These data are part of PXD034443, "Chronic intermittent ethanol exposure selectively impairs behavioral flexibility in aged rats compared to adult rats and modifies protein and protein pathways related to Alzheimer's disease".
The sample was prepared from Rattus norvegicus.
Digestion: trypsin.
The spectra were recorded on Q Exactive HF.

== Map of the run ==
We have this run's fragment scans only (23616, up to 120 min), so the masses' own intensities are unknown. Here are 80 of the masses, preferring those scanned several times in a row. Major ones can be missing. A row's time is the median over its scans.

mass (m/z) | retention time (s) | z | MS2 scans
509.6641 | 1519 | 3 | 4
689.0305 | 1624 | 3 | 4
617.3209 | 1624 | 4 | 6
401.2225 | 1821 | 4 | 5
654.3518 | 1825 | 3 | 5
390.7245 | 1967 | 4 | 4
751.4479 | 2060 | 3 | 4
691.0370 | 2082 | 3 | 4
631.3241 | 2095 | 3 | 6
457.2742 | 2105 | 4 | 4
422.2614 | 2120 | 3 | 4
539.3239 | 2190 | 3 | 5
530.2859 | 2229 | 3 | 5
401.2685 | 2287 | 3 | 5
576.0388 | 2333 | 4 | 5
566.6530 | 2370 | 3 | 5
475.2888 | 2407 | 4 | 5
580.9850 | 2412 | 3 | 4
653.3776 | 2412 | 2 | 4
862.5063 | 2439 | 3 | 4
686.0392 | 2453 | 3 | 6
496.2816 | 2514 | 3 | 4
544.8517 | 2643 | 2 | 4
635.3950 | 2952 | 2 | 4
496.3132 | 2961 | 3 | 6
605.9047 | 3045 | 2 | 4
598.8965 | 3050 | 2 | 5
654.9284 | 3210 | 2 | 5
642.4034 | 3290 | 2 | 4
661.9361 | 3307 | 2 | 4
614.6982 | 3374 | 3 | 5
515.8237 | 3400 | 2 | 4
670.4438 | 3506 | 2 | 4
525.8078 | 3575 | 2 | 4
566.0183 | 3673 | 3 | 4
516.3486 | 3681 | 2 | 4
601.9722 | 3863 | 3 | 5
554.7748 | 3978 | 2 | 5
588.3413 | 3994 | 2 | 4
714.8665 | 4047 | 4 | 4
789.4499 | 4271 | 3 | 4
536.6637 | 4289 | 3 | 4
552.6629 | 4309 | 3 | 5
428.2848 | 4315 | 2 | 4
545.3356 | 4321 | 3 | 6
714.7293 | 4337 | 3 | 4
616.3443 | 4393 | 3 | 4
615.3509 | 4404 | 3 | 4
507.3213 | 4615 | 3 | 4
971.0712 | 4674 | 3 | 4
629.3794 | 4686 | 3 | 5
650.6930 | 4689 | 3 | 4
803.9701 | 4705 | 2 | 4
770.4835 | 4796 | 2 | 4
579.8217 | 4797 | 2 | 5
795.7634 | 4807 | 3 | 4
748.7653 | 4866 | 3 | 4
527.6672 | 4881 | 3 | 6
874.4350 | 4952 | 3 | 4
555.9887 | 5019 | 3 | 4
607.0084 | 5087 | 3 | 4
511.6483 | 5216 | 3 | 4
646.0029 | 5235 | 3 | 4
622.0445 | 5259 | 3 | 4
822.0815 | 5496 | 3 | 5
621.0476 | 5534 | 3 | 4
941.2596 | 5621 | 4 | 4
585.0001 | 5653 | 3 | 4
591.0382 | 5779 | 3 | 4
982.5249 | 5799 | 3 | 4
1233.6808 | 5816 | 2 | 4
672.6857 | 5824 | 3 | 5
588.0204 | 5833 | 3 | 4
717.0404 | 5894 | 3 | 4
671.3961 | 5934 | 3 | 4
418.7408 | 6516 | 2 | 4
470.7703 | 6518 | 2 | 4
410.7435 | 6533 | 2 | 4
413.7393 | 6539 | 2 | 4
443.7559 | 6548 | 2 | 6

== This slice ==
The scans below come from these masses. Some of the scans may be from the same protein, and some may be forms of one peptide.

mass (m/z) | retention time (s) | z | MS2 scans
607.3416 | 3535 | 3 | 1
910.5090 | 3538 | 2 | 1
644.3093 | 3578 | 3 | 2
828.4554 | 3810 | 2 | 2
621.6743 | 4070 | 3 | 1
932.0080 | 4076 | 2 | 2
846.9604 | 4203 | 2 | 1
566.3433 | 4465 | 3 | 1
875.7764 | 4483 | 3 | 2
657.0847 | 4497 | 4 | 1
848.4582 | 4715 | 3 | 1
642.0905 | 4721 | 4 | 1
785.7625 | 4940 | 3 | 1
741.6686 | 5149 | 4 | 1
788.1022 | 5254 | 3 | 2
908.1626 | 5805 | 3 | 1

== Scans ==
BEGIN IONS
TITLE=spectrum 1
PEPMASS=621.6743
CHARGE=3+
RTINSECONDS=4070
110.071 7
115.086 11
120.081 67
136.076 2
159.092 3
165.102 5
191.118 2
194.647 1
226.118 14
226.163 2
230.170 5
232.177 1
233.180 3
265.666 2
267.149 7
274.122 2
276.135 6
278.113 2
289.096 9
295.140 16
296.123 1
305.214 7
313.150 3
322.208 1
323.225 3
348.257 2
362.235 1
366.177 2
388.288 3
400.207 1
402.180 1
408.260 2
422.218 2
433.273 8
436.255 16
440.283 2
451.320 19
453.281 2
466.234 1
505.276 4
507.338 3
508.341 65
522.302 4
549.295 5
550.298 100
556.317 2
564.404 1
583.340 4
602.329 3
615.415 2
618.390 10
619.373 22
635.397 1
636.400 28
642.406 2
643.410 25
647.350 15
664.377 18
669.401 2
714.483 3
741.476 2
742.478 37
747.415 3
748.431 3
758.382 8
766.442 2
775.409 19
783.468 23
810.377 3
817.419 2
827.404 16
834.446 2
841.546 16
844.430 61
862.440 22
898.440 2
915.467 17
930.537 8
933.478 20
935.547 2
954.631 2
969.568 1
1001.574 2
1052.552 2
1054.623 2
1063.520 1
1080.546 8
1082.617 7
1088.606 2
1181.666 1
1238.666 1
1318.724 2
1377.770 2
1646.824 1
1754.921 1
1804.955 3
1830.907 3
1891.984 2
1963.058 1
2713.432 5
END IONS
Ion assignments:
b2: 550.30
F immonium: 120.08
y2: 508.34
b5-H2O: 844.43
y3: 636.40
y4: 783.47
b5: 862.44
y3-NH3: 619.37
b6: 933.48
y1: 451.32
b4: 775.41
b6-H2O: 915.47
PQS-H2O internal: 295.14
b1: 436.26
b3: 647.35
PQ internal: 226.12
y3-H2O: 618.39
b4-NH3: 758.38
b7: 1080.55
y5: 930.54
cleaved tag: 305.21
FQ internal: 276.14
a2: 522.30
PQS internal: 313.15
a4: 747.42
a7: 1052.55
a5: 834.45
a1: 408.26
y4-NH3: 766.44
y7: 1088.61
y1²⁺: 226.16
y6: 1001.57
b7-NH3: 1063.52
Ranking:
  [+304.2071]-MNPQSAFFQGK[+304.2071] (almost certain)

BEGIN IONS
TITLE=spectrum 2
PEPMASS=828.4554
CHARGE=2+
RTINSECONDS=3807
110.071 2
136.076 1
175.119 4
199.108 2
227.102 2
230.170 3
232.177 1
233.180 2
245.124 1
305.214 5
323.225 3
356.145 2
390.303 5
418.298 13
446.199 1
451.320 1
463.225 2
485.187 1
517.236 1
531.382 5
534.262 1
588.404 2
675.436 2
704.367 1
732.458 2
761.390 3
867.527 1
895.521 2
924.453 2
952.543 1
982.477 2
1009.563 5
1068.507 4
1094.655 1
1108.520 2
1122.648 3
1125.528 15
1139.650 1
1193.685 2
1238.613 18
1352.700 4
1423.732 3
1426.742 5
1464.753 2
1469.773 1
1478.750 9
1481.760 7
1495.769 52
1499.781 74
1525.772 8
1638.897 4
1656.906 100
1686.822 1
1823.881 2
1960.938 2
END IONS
Ion assignments:
y14: 1238.61
y13: 1125.53
b1: 418.30
b2: 531.38
b8: 1009.56
a1: 390.30
cleaved tag: 305.21
y1: 175.12
y12: 1068.51
b9: 1122.65
y9: 761.39
b5: 732.46
b10: 1193.69
b6: 895.52
y10: 924.45
b4: 675.44
b3: 588.40
y5: 463.23
y6: 534.26
y8: 704.37
y6-NH3: 517.24
a6: 867.53
b7: 952.54
y5-NH3: 446.20
a9: 1094.66
Y immonium: 136.08
y2-NH3: 245.12
Ranking:
  [+304.2071]-LLGSGYGGLAGGSSR (almost certain)

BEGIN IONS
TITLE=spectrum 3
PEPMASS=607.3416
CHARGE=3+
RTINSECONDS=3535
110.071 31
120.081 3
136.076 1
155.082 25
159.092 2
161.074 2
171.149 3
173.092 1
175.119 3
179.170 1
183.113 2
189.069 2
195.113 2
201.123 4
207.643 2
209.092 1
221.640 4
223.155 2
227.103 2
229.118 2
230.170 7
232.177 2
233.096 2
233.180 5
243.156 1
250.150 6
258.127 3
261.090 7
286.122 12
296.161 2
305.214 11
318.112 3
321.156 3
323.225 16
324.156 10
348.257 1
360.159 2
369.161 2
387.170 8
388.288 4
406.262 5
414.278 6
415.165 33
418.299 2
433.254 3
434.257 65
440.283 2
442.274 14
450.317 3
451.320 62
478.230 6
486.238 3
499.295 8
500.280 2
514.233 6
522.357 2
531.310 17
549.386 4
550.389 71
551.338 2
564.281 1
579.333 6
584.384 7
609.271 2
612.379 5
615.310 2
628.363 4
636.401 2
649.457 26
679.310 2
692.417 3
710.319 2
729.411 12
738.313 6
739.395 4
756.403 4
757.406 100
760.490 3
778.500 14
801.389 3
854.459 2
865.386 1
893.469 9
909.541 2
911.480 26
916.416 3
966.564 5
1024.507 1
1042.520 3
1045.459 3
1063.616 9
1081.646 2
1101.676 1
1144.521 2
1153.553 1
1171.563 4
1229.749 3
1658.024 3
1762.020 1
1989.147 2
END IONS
Ion assignments:
b4: 757.41
y2: 550.39
b1: 434.26
y1: 451.32
EPGM internal: 415.17
b6: 911.48
y3: 649.46
PG internal: 155.08
b2: 531.31
y4: 778.50
a4: 729.41
PGM internal: 286.12
cleaved tag: 305.21
PPE internal: 324.16
y7: 1063.62
b6-H2O: 893.47
ME internal: 261.09
PPEPG internal: 478.23
PGMEV internal: 514.23
a1: 406.26
y6: 966.56
b4-H2O: 739.40
b8: 1171.56
b3: 628.36
EV-CO internal: 201.12
y4-H2O: 760.49
GME internal: 318.11
b7: 1042.52
y5: 909.54
PE internal: 227.10
EV internal: 229.12
b5: 854.46
PPEPGM internal: 609.27
PP internal: 195.11
MEV internal: 360.16
GM internal: 189.07
ME-CO internal: 233.10
GM-CO internal: 161.07
b8-H2O: 1153.55
b7-H2O: 1024.51
PE-H2O internal: 209.09
Ranking:
  [+304.2071]-EPPEPGMEVVK[+304.2071] (almost certain)

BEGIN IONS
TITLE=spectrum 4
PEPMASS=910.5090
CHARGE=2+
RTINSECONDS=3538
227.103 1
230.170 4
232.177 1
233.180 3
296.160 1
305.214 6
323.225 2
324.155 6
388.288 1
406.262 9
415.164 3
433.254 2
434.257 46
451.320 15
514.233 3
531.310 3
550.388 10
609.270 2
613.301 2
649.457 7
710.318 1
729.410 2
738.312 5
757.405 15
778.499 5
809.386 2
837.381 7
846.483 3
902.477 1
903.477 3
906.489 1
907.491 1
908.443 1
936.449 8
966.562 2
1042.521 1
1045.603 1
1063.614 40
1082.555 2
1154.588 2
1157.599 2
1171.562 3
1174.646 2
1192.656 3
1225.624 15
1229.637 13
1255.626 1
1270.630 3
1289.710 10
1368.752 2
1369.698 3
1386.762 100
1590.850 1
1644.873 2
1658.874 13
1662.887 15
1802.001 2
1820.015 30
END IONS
The same neutral mass as scan 3, at another charge and at about the same time. The peaks in common include that scan's b7, b8, y1, y2, y3, y4, y6 and y7.
Ion assignments:
y10: 1386.76
b1: 434.26
y7: 1063.61
prec: 1820.02
y1: 451.32
b4: 757.41
y2: 550.39
y9: 1289.71
a1: 406.26
y3: 649.46
PPE internal: 324.16
cleaved tag: 305.21
y4: 778.50
b2: 531.31
y8: 1192.66
b8: 1171.56
PGMEV internal: 514.23
b9: 1270.63
b10: 1369.70
EPGM internal: 415.16
a4: 729.41
y10-H2O: 1368.75
PGMEVV internal: 613.30
y8-H2O: 1174.65
y6: 966.56
PPEPGM internal: 609.27
b7: 1042.52
PE internal: 227.10
y7-H2O: 1045.60
Ranking:
  [+304.2071]-EPPEPGMEVVK[+304.2071] (almost certain)

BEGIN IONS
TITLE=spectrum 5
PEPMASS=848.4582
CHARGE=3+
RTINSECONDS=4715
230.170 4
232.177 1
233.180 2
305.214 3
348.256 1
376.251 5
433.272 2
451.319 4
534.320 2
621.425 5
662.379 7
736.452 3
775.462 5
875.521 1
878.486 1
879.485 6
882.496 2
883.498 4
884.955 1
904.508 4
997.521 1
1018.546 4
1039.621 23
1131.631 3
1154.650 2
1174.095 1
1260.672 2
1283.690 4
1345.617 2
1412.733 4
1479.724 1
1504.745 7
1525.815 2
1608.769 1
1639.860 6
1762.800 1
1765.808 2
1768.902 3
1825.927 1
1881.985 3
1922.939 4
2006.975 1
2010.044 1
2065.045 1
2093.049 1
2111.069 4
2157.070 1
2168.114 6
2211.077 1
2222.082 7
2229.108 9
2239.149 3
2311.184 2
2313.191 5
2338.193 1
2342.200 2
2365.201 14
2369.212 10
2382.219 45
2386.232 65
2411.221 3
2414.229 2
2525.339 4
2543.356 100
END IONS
Ion assignments:
prec: 2543.36
y6: 1039.62
b4: 662.38
b11: 1504.75
y11: 1639.86
y16: 2168.11
b5: 775.46
y3: 621.43
b1: 376.25
b14: 1922.94
y9: 1412.73
b7: 1018.55
b6: 904.51
y8: 1283.69
y1: 451.32
y13: 1881.99
cleaved tag: 305.21
y12: 1768.90
b8: 1131.63
y4: 736.45
y7: 1154.65
y10: 1525.82
b3: 534.32
b9: 1260.67
b2: 433.27
y5-NH3: 875.52
y14: 2010.04
a1: 348.26
b16: 2093.05
a16: 2065.05
y12²⁺: 884.96
Ranking:
  [+304.2071]-AGTQIENIEEDFRDGLK[+304.2071] (almost certain)

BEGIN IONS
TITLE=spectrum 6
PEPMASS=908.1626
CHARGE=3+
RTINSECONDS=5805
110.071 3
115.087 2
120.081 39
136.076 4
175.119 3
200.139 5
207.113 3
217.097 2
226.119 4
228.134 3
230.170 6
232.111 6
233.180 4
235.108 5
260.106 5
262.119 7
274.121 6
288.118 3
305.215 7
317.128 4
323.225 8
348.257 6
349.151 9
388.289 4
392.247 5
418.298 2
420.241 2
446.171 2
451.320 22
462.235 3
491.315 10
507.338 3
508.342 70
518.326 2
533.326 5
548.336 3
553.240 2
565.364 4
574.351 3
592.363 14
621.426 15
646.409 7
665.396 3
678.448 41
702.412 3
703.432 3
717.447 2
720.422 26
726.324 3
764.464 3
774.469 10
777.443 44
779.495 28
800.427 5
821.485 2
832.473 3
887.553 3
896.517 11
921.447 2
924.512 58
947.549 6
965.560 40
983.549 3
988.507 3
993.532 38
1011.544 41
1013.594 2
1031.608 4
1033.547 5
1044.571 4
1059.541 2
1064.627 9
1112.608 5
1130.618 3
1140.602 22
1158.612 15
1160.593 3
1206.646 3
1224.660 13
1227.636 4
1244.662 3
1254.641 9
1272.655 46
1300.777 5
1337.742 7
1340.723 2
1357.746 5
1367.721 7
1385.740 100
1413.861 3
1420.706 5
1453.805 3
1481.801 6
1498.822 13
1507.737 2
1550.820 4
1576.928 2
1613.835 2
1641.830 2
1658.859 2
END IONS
Ion assignments:
b10: 1385.74
y2: 508.34
b6: 924.51
b9: 1272.66
b5: 777.44
y4: 678.45
b7: 1011.54
y7: 965.56
F immonium: 120.08
b7-H2O: 993.53
y5: 779.50
b4: 720.42
y1: 451.32
b8-H2O: 1140.60
y3: 621.43
b8: 1158.61
b3: 592.36
y9: 1224.66
b11: 1498.82
a6: 896.52
b2: 491.32
y8: 1064.63
b9-H2O: 1254.64
SFN internal: 349.15
b10-H2O: 1367.72
y10: 1337.74
cleaved tag: 305.22
FN internal: 262.12
C[+57.0215]V-CO internal: 232.11
LC[+57.0215] internal: 274.12
y7-H2O: 947.55
b11-NH3: 1481.80
a10: 1357.75
b1: 392.25
NI-CO internal: 200.14
C[+57.0215]V internal: 260.11
FS internal: 235.11
C[+57.0215]VG internal: 317.13
a7: 983.55
NI internal: 228.13
FS-CO internal: 207.11
a8: 1130.62
a9: 1244.66
GET internal: 288.12
b3-H2O: 574.35
y9-H2O: 1206.65
b4-H2O: 702.41
SFNI internal: 462.24
C[+57.0215]VGE internal: 446.17
b12: 1658.86
b12-NH3: 1641.83
FS-H2O internal: 217.10
Ranking:
  [+304.2071]-SVTQGFSFNILC[+57.0215]VGETGIGK[+304.2071] (almost certain)

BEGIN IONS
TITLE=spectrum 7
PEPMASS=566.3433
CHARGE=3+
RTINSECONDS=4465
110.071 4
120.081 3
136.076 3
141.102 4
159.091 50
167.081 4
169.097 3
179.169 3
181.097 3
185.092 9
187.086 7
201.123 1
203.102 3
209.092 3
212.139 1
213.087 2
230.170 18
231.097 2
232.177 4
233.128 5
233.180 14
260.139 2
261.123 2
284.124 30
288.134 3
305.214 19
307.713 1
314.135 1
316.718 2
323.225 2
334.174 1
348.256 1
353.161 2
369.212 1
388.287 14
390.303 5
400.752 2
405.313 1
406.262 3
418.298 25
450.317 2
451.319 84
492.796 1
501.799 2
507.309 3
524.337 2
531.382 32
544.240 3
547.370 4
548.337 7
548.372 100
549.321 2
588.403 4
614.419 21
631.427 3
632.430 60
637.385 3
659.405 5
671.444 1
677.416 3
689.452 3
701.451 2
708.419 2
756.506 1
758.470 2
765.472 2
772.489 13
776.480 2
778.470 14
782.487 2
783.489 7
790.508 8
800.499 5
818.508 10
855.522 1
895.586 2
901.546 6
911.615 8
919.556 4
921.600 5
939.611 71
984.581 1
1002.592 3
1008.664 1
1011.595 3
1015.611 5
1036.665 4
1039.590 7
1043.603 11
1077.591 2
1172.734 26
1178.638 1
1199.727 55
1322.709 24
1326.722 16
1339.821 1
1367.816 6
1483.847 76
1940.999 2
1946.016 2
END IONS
Ion assignments:
y2: 548.37
y1: 451.32
b3: 632.43
W immonium: 159.09
b2: 531.38
b1: 418.30
b3-H2O: 614.42
cleaved tag: 305.21
b4: 818.51
TT-H2O internal: 185.09
b5-H2O: 901.55
a1: 390.30
y3-H2O: 659.41
b4-H2O: 800.50
b5: 919.56
b6-H2O: 1002.59
TW internal: 288.13
y3: 677.42
TT internal: 203.10
TE internal: 231.10
TW-CO internal: 260.14
TE-H2O internal: 213.09
Ranking:
  [+304.2071]-IITWTTEPK[+304.2071] (almost certain)

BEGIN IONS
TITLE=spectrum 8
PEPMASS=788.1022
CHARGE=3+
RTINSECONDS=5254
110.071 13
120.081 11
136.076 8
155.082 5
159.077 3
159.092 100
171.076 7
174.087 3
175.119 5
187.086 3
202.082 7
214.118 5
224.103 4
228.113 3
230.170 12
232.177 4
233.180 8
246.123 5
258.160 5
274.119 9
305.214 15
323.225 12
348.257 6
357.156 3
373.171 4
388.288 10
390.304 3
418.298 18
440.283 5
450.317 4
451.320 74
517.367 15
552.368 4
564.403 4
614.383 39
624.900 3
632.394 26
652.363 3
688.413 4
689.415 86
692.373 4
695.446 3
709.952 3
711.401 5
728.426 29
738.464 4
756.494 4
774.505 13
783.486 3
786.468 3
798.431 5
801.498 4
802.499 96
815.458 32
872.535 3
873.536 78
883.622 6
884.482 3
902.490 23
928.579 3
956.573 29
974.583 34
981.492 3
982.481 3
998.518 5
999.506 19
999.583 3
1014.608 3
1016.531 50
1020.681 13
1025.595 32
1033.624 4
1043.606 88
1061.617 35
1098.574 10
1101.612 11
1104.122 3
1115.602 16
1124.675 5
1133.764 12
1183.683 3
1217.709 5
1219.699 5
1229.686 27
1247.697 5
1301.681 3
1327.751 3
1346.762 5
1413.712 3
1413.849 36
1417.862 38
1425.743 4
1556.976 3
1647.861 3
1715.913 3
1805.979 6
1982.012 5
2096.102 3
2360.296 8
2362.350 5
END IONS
Ion assignments:
W immonium: 159.09
b5: 802.50
b8-H2O: 1043.61
b4: 689.42
b6: 873.54
y1: 451.32
y6: 1016.53
y2: 614.38
b8: 1061.62
b7: 974.58
y4: 815.46
y3: 728.43
b7-H2O: 956.57
b9-H2O: 1229.69
b3: 632.39
y5: 902.49
y6-NH3: 999.51
b1: 418.30
y7: 1115.60
b2: 517.37
cleaved tag: 305.21
a5: 774.51
y7-NH3: 1098.57
SW internal: 274.12
Y immonium: 136.08
NS internal: 202.08
b10: 1346.76
b9: 1247.70
y6-H2O: 998.52
SW-CO internal: 246.12
a9: 1219.70
y3-NH3: 711.40
VN internal: 214.12
y4-NH3: 798.43
a8: 1033.62
y8: 1301.68
a1: 390.30
y5-H2O: 884.48
NS-CO internal: 174.09
Ranking:
  [+304.2071]-LVDGLATSWVNSSNYK[+304.2071] (almost certain)

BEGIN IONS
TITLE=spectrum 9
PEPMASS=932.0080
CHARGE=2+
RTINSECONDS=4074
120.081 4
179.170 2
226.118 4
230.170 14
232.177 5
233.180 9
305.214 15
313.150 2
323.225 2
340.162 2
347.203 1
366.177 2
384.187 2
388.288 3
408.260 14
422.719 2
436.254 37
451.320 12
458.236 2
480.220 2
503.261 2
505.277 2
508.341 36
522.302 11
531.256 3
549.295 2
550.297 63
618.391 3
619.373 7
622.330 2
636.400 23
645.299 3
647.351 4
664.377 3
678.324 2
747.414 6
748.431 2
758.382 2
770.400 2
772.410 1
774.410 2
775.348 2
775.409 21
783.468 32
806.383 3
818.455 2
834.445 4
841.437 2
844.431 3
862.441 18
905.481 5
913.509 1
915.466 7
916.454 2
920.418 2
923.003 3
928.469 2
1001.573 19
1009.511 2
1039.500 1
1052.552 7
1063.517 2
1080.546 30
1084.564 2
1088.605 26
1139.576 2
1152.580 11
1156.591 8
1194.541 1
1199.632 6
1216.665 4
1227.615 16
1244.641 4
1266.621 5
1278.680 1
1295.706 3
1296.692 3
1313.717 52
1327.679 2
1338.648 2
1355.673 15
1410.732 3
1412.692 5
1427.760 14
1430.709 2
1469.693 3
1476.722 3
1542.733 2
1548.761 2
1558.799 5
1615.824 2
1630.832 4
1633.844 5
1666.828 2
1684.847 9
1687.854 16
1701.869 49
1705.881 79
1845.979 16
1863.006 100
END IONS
Same neutral mass as scan 1, at another charge and at about the same time. Shared peaks include that scan's b5, b7, y1, y2, y3, y4, y6 and y7.
Ion assignments:
prec: 1863.01
b2: 550.30
y9: 1313.72
b1: 436.25
y2: 508.34
y4: 783.47
b7: 1080.55
y7: 1088.61
y3: 636.40
b4: 775.41
y6: 1001.57
b5: 862.44
b8: 1227.62
cleaved tag: 305.21
b9: 1355.67
y10: 1427.76
a1: 408.26
y1: 451.32
a2: 522.30
b6-H2O: 915.47
a7: 1052.55
y3-NH3: 619.37
a4: 747.41
y8-NH3: 1199.63
b10: 1412.69
a5: 834.45
y8: 1216.67
b3: 647.35
F immonium: 120.08
PQ internal: 226.12
b5-H2O: 844.43
prec-H2O²⁺: 923.00
y9-NH3: 1296.69
y9-H2O: 1295.71
y10-NH3: 1410.73
PQSAF internal: 531.26
y3-H2O: 618.39
PQSA internal: 384.19
PQS internal: 313.15
b4-NH3: 758.38
a9: 1327.68
b9-NH3: 1338.65
b6-NH3: 916.45
b7-NH3: 1063.52
PQSAFF internal: 678.32
NPQ internal: 340.16
y5-NH3: 913.51
Ranking:
  [+304.2071]-MNPQSAFFQGK[+304.2071] (almost certain)

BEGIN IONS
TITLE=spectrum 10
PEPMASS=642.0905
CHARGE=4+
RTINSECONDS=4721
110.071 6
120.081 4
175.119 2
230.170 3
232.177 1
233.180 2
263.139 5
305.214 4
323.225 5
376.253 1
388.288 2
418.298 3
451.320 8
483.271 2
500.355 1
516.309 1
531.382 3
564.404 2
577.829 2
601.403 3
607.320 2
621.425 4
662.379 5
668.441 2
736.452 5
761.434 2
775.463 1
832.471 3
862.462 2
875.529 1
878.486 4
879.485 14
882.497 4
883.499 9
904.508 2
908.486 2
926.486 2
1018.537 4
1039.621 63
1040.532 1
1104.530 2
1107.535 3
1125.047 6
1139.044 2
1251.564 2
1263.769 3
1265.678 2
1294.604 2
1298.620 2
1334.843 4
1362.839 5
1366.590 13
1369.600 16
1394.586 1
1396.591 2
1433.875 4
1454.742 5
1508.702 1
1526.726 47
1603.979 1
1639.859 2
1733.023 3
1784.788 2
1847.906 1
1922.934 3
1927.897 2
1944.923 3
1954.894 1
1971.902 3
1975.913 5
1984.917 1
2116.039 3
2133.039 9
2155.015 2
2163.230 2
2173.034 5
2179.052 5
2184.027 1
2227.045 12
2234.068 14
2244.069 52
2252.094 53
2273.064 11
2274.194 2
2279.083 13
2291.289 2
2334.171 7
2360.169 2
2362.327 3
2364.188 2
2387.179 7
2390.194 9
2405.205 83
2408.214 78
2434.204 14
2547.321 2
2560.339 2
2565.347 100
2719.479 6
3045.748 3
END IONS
Ion assignments: none
Ranking: unknown

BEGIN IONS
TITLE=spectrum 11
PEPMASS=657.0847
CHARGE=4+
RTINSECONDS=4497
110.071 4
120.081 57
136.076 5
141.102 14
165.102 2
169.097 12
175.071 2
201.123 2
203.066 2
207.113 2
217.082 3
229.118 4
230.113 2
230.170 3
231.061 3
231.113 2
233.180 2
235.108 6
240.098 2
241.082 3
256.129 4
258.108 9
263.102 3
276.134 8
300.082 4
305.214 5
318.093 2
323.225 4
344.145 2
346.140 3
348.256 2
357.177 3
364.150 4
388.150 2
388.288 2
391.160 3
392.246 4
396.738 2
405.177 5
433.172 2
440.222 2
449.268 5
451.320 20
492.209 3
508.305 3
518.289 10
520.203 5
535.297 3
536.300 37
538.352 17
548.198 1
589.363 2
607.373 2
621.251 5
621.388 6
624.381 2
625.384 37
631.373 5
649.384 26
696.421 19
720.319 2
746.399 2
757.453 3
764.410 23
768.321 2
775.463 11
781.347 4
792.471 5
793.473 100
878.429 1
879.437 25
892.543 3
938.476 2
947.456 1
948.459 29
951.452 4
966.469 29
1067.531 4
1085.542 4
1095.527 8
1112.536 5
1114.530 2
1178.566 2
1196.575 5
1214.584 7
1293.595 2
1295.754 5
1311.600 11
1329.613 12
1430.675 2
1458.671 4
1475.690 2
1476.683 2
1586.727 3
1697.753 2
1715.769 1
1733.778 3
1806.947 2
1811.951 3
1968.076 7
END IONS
Ion assignments:
y5: 793.47
F immonium: 120.08
b3: 536.30
y3: 625.38
b7: 966.47
b7-H2O: 948.46
b4: 649.38
b6: 879.44
b5: 764.41
y1: 451.32
y4: 696.42
y2: 538.35
PA-CO internal: 141.10
PA internal: 169.10
b10: 1329.61
b10-H2O: 1311.60
y5-H2O: 775.46
b3-H2O: 518.29
QE internal: 258.11
FQ internal: 276.13
b8-H2O: 1095.53
b9: 1214.58
a4: 621.39
SF internal: 235.11
FQE internal: 405.18
b9-H2O: 1196.58
DFQE internal: 520.20
cleaved tag: 305.21
b4-H2O: 631.37
b2: 449.27
DDS-H2O internal: 300.08
b1: 392.25
FTD internal: 364.15
PAS internal: 256.13
b11-H2O: 1458.67
ID internal: 229.12
a3: 508.31
b12-H2O: 1586.73
y6: 892.54
DFQ internal: 391.16
TDFQ internal: 492.21
QEV internal: 357.18
TD internal: 217.08
DF internal: 263.10
b13: 1733.78
DD internal: 231.06
FTD-H2O internal: 346.14
DS internal: 203.07
QE-H2O internal: 240.10
SF-CO internal: 207.11
b11: 1476.68
SI internal: 201.12
a7: 938.48
y3-H2O: 607.37
b5-H2O: 746.40
IDD internal: 344.15
SS internal: 175.07
DDS internal: 318.09
QE-CO internal: 230.11
b13-H2O: 1715.77
Ranking:
  [+304.2071]-SGSIDDSFTDFQEVPASSK[+304.2071] (almost certain)

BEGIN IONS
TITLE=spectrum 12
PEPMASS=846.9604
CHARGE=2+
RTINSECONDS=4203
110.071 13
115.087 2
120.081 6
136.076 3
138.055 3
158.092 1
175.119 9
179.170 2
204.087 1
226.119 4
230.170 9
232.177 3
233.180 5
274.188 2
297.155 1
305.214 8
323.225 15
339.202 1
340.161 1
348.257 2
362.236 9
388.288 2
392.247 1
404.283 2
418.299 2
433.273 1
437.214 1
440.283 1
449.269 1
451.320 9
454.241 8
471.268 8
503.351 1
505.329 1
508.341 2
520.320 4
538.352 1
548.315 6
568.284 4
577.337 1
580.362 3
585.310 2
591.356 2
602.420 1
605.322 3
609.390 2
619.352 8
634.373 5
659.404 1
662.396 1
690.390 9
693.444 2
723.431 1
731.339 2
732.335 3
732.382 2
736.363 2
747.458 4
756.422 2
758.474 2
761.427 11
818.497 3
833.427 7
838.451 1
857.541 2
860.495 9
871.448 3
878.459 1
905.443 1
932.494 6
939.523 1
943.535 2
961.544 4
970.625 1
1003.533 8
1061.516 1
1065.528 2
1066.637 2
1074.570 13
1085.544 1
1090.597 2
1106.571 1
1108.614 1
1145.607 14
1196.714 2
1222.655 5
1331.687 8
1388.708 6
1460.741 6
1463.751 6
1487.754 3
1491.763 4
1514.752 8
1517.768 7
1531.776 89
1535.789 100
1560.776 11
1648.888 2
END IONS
Ion assignments:
y11: 1145.61
y10: 1074.57
b5: 761.43
y1: 175.12
b4: 690.39
b1: 362.24
b6: 860.50
cleaved tag: 305.21
y9: 1003.53
b3: 619.35
y4: 471.27
y12: 1331.69
y4-NH3: 454.24
y7: 833.43
b2: 548.32
F immonium: 120.08
y8: 932.49
b9: 1222.66
a2: 520.32
y5-NH3: 568.28
b7: 961.54
b7-H2O: 943.54
y5: 585.31
b8-H2O: 1090.60
y6: 732.38
a3: 591.36
PQA internal: 297.16
y1-NH3: 158.09
b8: 1108.61
prec-NH3²⁺: 838.45
a4: 662.40
NPQ internal: 340.16
Ranking:
  [+304.2071]-GWAAAVTFNPQAR (almost certain)

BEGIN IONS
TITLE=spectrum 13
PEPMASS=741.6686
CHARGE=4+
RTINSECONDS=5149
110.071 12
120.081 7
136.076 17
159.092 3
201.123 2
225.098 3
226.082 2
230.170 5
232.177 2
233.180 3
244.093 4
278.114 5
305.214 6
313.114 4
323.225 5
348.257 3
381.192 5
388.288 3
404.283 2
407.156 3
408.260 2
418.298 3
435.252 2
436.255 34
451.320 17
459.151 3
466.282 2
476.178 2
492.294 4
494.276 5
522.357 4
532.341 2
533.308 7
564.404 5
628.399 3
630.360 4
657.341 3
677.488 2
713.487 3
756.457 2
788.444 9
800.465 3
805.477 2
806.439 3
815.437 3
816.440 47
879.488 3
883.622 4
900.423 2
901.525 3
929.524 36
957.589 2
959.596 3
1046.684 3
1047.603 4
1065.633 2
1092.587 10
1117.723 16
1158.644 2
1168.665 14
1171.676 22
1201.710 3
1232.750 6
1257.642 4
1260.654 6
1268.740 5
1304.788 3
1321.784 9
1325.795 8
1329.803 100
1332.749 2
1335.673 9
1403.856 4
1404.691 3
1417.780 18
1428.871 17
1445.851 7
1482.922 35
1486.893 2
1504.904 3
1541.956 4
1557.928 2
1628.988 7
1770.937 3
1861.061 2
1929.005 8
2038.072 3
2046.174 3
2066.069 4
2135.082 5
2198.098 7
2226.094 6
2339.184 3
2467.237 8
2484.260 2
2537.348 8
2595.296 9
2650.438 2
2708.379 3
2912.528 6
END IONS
Ion assignments:
y6: 1329.80
b4: 816.44
b5: 929.52
b1: 436.26
y7: 1428.87
Y immonium: 136.08
y1: 451.32
y4: 1117.72
b6: 1092.59
b8: 1335.67
a4: 788.44
b2: 533.31
y9: 1628.99
cleaved tag: 305.21
y5: 1232.75
PPW internal: 381.19
YN internal: 278.11
PPWI internal: 494.28
NE internal: 244.09
b3: 630.36
y8: 1541.96
y2: 883.62
W immonium: 159.09
YNE internal: 407.16
y3: 1046.68
a5: 901.53
b9-H2O: 1404.69
PDAYK[+304.2071] internal: 879.49
PPWIY internal: 657.34
SL internal: 201.12
a1: 408.26
y14-H2O²⁺: 1158.64
NE-H2O internal: 226.08
Ranking:
  [+304.2071]-MPPWIYNESLVPDAYK[+304.2071]K[+304.2071] (almost certain)

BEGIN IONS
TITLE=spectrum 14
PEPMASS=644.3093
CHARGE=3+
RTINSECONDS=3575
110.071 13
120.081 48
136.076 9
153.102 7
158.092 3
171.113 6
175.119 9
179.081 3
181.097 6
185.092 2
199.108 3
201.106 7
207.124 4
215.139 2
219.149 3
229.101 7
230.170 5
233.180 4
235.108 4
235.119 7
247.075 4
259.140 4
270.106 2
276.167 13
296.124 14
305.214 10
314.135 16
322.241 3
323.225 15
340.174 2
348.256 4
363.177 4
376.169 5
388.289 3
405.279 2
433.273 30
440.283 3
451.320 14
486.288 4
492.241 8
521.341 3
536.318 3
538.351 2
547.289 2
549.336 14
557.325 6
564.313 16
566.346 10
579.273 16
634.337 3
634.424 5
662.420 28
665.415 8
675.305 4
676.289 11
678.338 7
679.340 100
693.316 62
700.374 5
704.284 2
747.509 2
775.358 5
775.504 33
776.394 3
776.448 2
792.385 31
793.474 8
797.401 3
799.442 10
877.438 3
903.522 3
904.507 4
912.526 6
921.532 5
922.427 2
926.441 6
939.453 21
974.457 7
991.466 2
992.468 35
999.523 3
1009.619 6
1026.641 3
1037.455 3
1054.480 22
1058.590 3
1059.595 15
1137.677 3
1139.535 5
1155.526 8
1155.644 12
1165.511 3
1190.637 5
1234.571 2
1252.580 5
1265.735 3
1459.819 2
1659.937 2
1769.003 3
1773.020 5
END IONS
Ion assignments:
b3: 679.34
y6: 693.32
F immonium: 120.08
b6: 992.47
y7: 792.39
b1: 433.27
y9: 1054.48
y8: 939.45
y5: 579.27
b2: 564.31
DPT internal: 314.14
DPT-H2O internal: 296.12
y2: 276.17
y6-NH3: 676.29
cleaved tag: 305.21
y1: 175.12
y10: 1155.53
y4: 492.24
b6-H2O: 974.46
PT-H2O internal: 181.10
PT-CO internal: 171.11
b7: 1139.54
y11: 1252.58
y7-NH3: 775.36
y2-NH3: 259.14
MD internal: 247.08
y6-H2O: 675.31
PT internal: 199.11
b4: 776.39
y9-NH3: 1037.46
a2: 536.32
b5: 877.44
y1-NH3: 158.09
y8-NH3: 922.43
y11-H2O: 1234.57
b2-NH3: 547.29
a1: 405.28
Ranking:
  [+304.2071]-QMDPTDFVNSSETR (almost certain)

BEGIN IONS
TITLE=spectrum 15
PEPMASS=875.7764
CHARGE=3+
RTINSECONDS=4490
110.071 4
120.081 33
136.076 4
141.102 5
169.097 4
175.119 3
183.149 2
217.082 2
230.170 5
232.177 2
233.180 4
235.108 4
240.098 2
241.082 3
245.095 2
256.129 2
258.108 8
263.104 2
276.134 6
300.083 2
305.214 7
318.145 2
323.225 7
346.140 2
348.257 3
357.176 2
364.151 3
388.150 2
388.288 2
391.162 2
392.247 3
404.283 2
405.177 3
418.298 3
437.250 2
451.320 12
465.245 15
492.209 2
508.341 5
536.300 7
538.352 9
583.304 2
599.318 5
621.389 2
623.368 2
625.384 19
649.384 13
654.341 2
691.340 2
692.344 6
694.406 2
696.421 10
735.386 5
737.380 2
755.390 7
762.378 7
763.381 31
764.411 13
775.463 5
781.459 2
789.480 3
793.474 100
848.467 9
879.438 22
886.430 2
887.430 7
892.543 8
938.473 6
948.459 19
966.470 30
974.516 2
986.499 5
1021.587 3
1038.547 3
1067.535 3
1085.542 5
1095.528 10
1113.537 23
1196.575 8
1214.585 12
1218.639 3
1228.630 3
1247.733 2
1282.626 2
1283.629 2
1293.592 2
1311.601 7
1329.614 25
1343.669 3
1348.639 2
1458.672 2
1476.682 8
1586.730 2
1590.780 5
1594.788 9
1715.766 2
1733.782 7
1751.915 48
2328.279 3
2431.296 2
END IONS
Same neutral mass as scan 11, in a different charge state and at about the same time. Recurring here: that scan's b11, b13, y1, y2, y3, y4, y5 and y6.
Ion assignments:
y5: 793.47
F immonium: 120.08
b7: 966.47
b10: 1329.61
b8: 1113.54
b6: 879.44
b7-H2O: 948.46
y3: 625.38
b5: 764.41
b4: 649.38
y1: 451.32
b9: 1214.59
y4: 696.42
b8-H2O: 1095.53
y2: 538.35
QE internal: 258.11
b9-H2O: 1196.58
b11: 1476.68
y6: 892.54
b13: 1733.78
b10-H2O: 1311.60
b3: 536.30
cleaved tag: 305.21
FQ internal: 276.13
PA-CO internal: 141.10
y5-H2O: 775.46
a8: 1085.54
PA internal: 169.10
SF internal: 235.11
b1: 392.25
FQE internal: 405.18
y7: 1021.59
FTD internal: 364.15
b13-H2O: 1715.77
b11-H2O: 1458.67
b12-H2O: 1586.73
TD internal: 217.08
PAS internal: 256.13
DF internal: 263.10
QE-H2O internal: 240.10
FTD-H2O internal: 346.14
TDFQ internal: 492.21
DFQ internal: 391.16
a4: 621.39
QEV internal: 357.18
Ranking:
  [+304.2071]-SGSIDDSFTDFQEVPASSK[+304.2071] (almost certain)
Probable second peptide in the scan: [+304.2071]-YDATMVEINPM[+15.9949]VEDADGK[+304.2071], charge 3, m/z 874.77; its peaks: y2 508.34, b2 583.30, y3 623.37, b3 654.34, y4 694.41, b4 755.39, b5 886.43, y6 938.47

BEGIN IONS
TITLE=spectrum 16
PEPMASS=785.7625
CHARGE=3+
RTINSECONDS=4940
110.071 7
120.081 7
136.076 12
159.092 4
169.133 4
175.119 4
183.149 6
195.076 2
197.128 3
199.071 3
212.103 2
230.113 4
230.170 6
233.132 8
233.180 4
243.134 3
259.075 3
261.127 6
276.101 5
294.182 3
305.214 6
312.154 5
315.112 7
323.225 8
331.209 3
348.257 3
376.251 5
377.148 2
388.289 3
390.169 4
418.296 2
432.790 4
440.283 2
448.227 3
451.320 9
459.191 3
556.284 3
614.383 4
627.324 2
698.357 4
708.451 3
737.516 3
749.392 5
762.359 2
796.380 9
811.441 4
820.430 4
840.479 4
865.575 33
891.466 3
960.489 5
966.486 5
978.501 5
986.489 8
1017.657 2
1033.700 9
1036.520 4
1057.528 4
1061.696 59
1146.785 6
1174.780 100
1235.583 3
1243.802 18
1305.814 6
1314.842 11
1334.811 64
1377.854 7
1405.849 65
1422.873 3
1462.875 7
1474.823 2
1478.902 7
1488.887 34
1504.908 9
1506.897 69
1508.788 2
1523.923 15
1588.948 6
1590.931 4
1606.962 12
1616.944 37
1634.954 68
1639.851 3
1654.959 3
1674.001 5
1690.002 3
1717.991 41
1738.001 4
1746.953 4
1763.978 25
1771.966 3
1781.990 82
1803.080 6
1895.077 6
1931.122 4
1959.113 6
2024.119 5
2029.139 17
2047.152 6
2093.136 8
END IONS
Ion assignments: none
Ranking: unidentified

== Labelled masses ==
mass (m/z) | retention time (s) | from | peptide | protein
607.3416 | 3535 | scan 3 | [+304.2071]-EPPEPGMEVVK[+304.2071] | Pfas
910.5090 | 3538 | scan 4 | [+304.2071]-EPPEPGMEVVK[+304.2071] | Pfas
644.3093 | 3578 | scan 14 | [+304.2071]-QMDPTDFVNSSETR | Clasp1
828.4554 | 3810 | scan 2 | [+304.2071]-LLGSGYGGLAGGSSR | Clasp1
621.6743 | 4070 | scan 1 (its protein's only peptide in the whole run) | [+304.2071]-MNPQSAFFQGK[+304.2071] | Scp2 (rests on one peptide)
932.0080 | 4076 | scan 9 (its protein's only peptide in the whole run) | [+304.2071]-MNPQSAFFQGK[+304.2071] | Scp2 (rests on one peptide)
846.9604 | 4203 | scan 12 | [+304.2071]-GWAAAVTFNPQAR | Pfas
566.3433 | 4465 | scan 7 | [+304.2071]-IITWTTEPK[+304.2071] | Clasp1
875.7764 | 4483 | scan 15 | [+304.2071]-SGSIDDSFTDFQEVPASSK[+304.2071] | Synrg
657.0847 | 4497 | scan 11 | [+304.2071]-SGSIDDSFTDFQEVPASSK[+304.2071] | Synrg
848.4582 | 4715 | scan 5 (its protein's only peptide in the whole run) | [+304.2071]-AGTQIENIEEDFRDGLK[+304.2071] | Actn1 (rests on one peptide)
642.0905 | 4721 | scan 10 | unassigned | -
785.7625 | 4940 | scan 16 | unassigned | -
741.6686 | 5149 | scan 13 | [+304.2071]-MPPWIYNESLVPDAYK[+304.2071]K[+304.2071] | Synrg
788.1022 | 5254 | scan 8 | [+304.2071]-LVDGLATSWVNSSNYK[+304.2071] | Clasp1
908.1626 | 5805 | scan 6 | [+304.2071]-SVTQGFSFNILC[+57.0215]VGETGIGK[+304.2071] | Septin8

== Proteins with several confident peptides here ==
- Scans 2, 7, 8 and 14: 4 peptides of Cytoplasmic linker associated protein 1 (Clasp1, F1LNQ9). These scans cover residues 50-65, 701-715, 1048-1061 and 1067-1075 of its 1578 residues.
- Scans 3, 4 and 12: 2 peptides of Phosphoribosylformylglycinamidine synthase (Pfas, D4AB17). These scans cover residues 441-451 and 1127-1139 of its 1337 residues.
- Scans 11, 13 and 15: 2 peptides of Synergin gamma (Synrg, Q9JKC9). These scans cover residues 387-403 and 565-583 of its 1329 residues.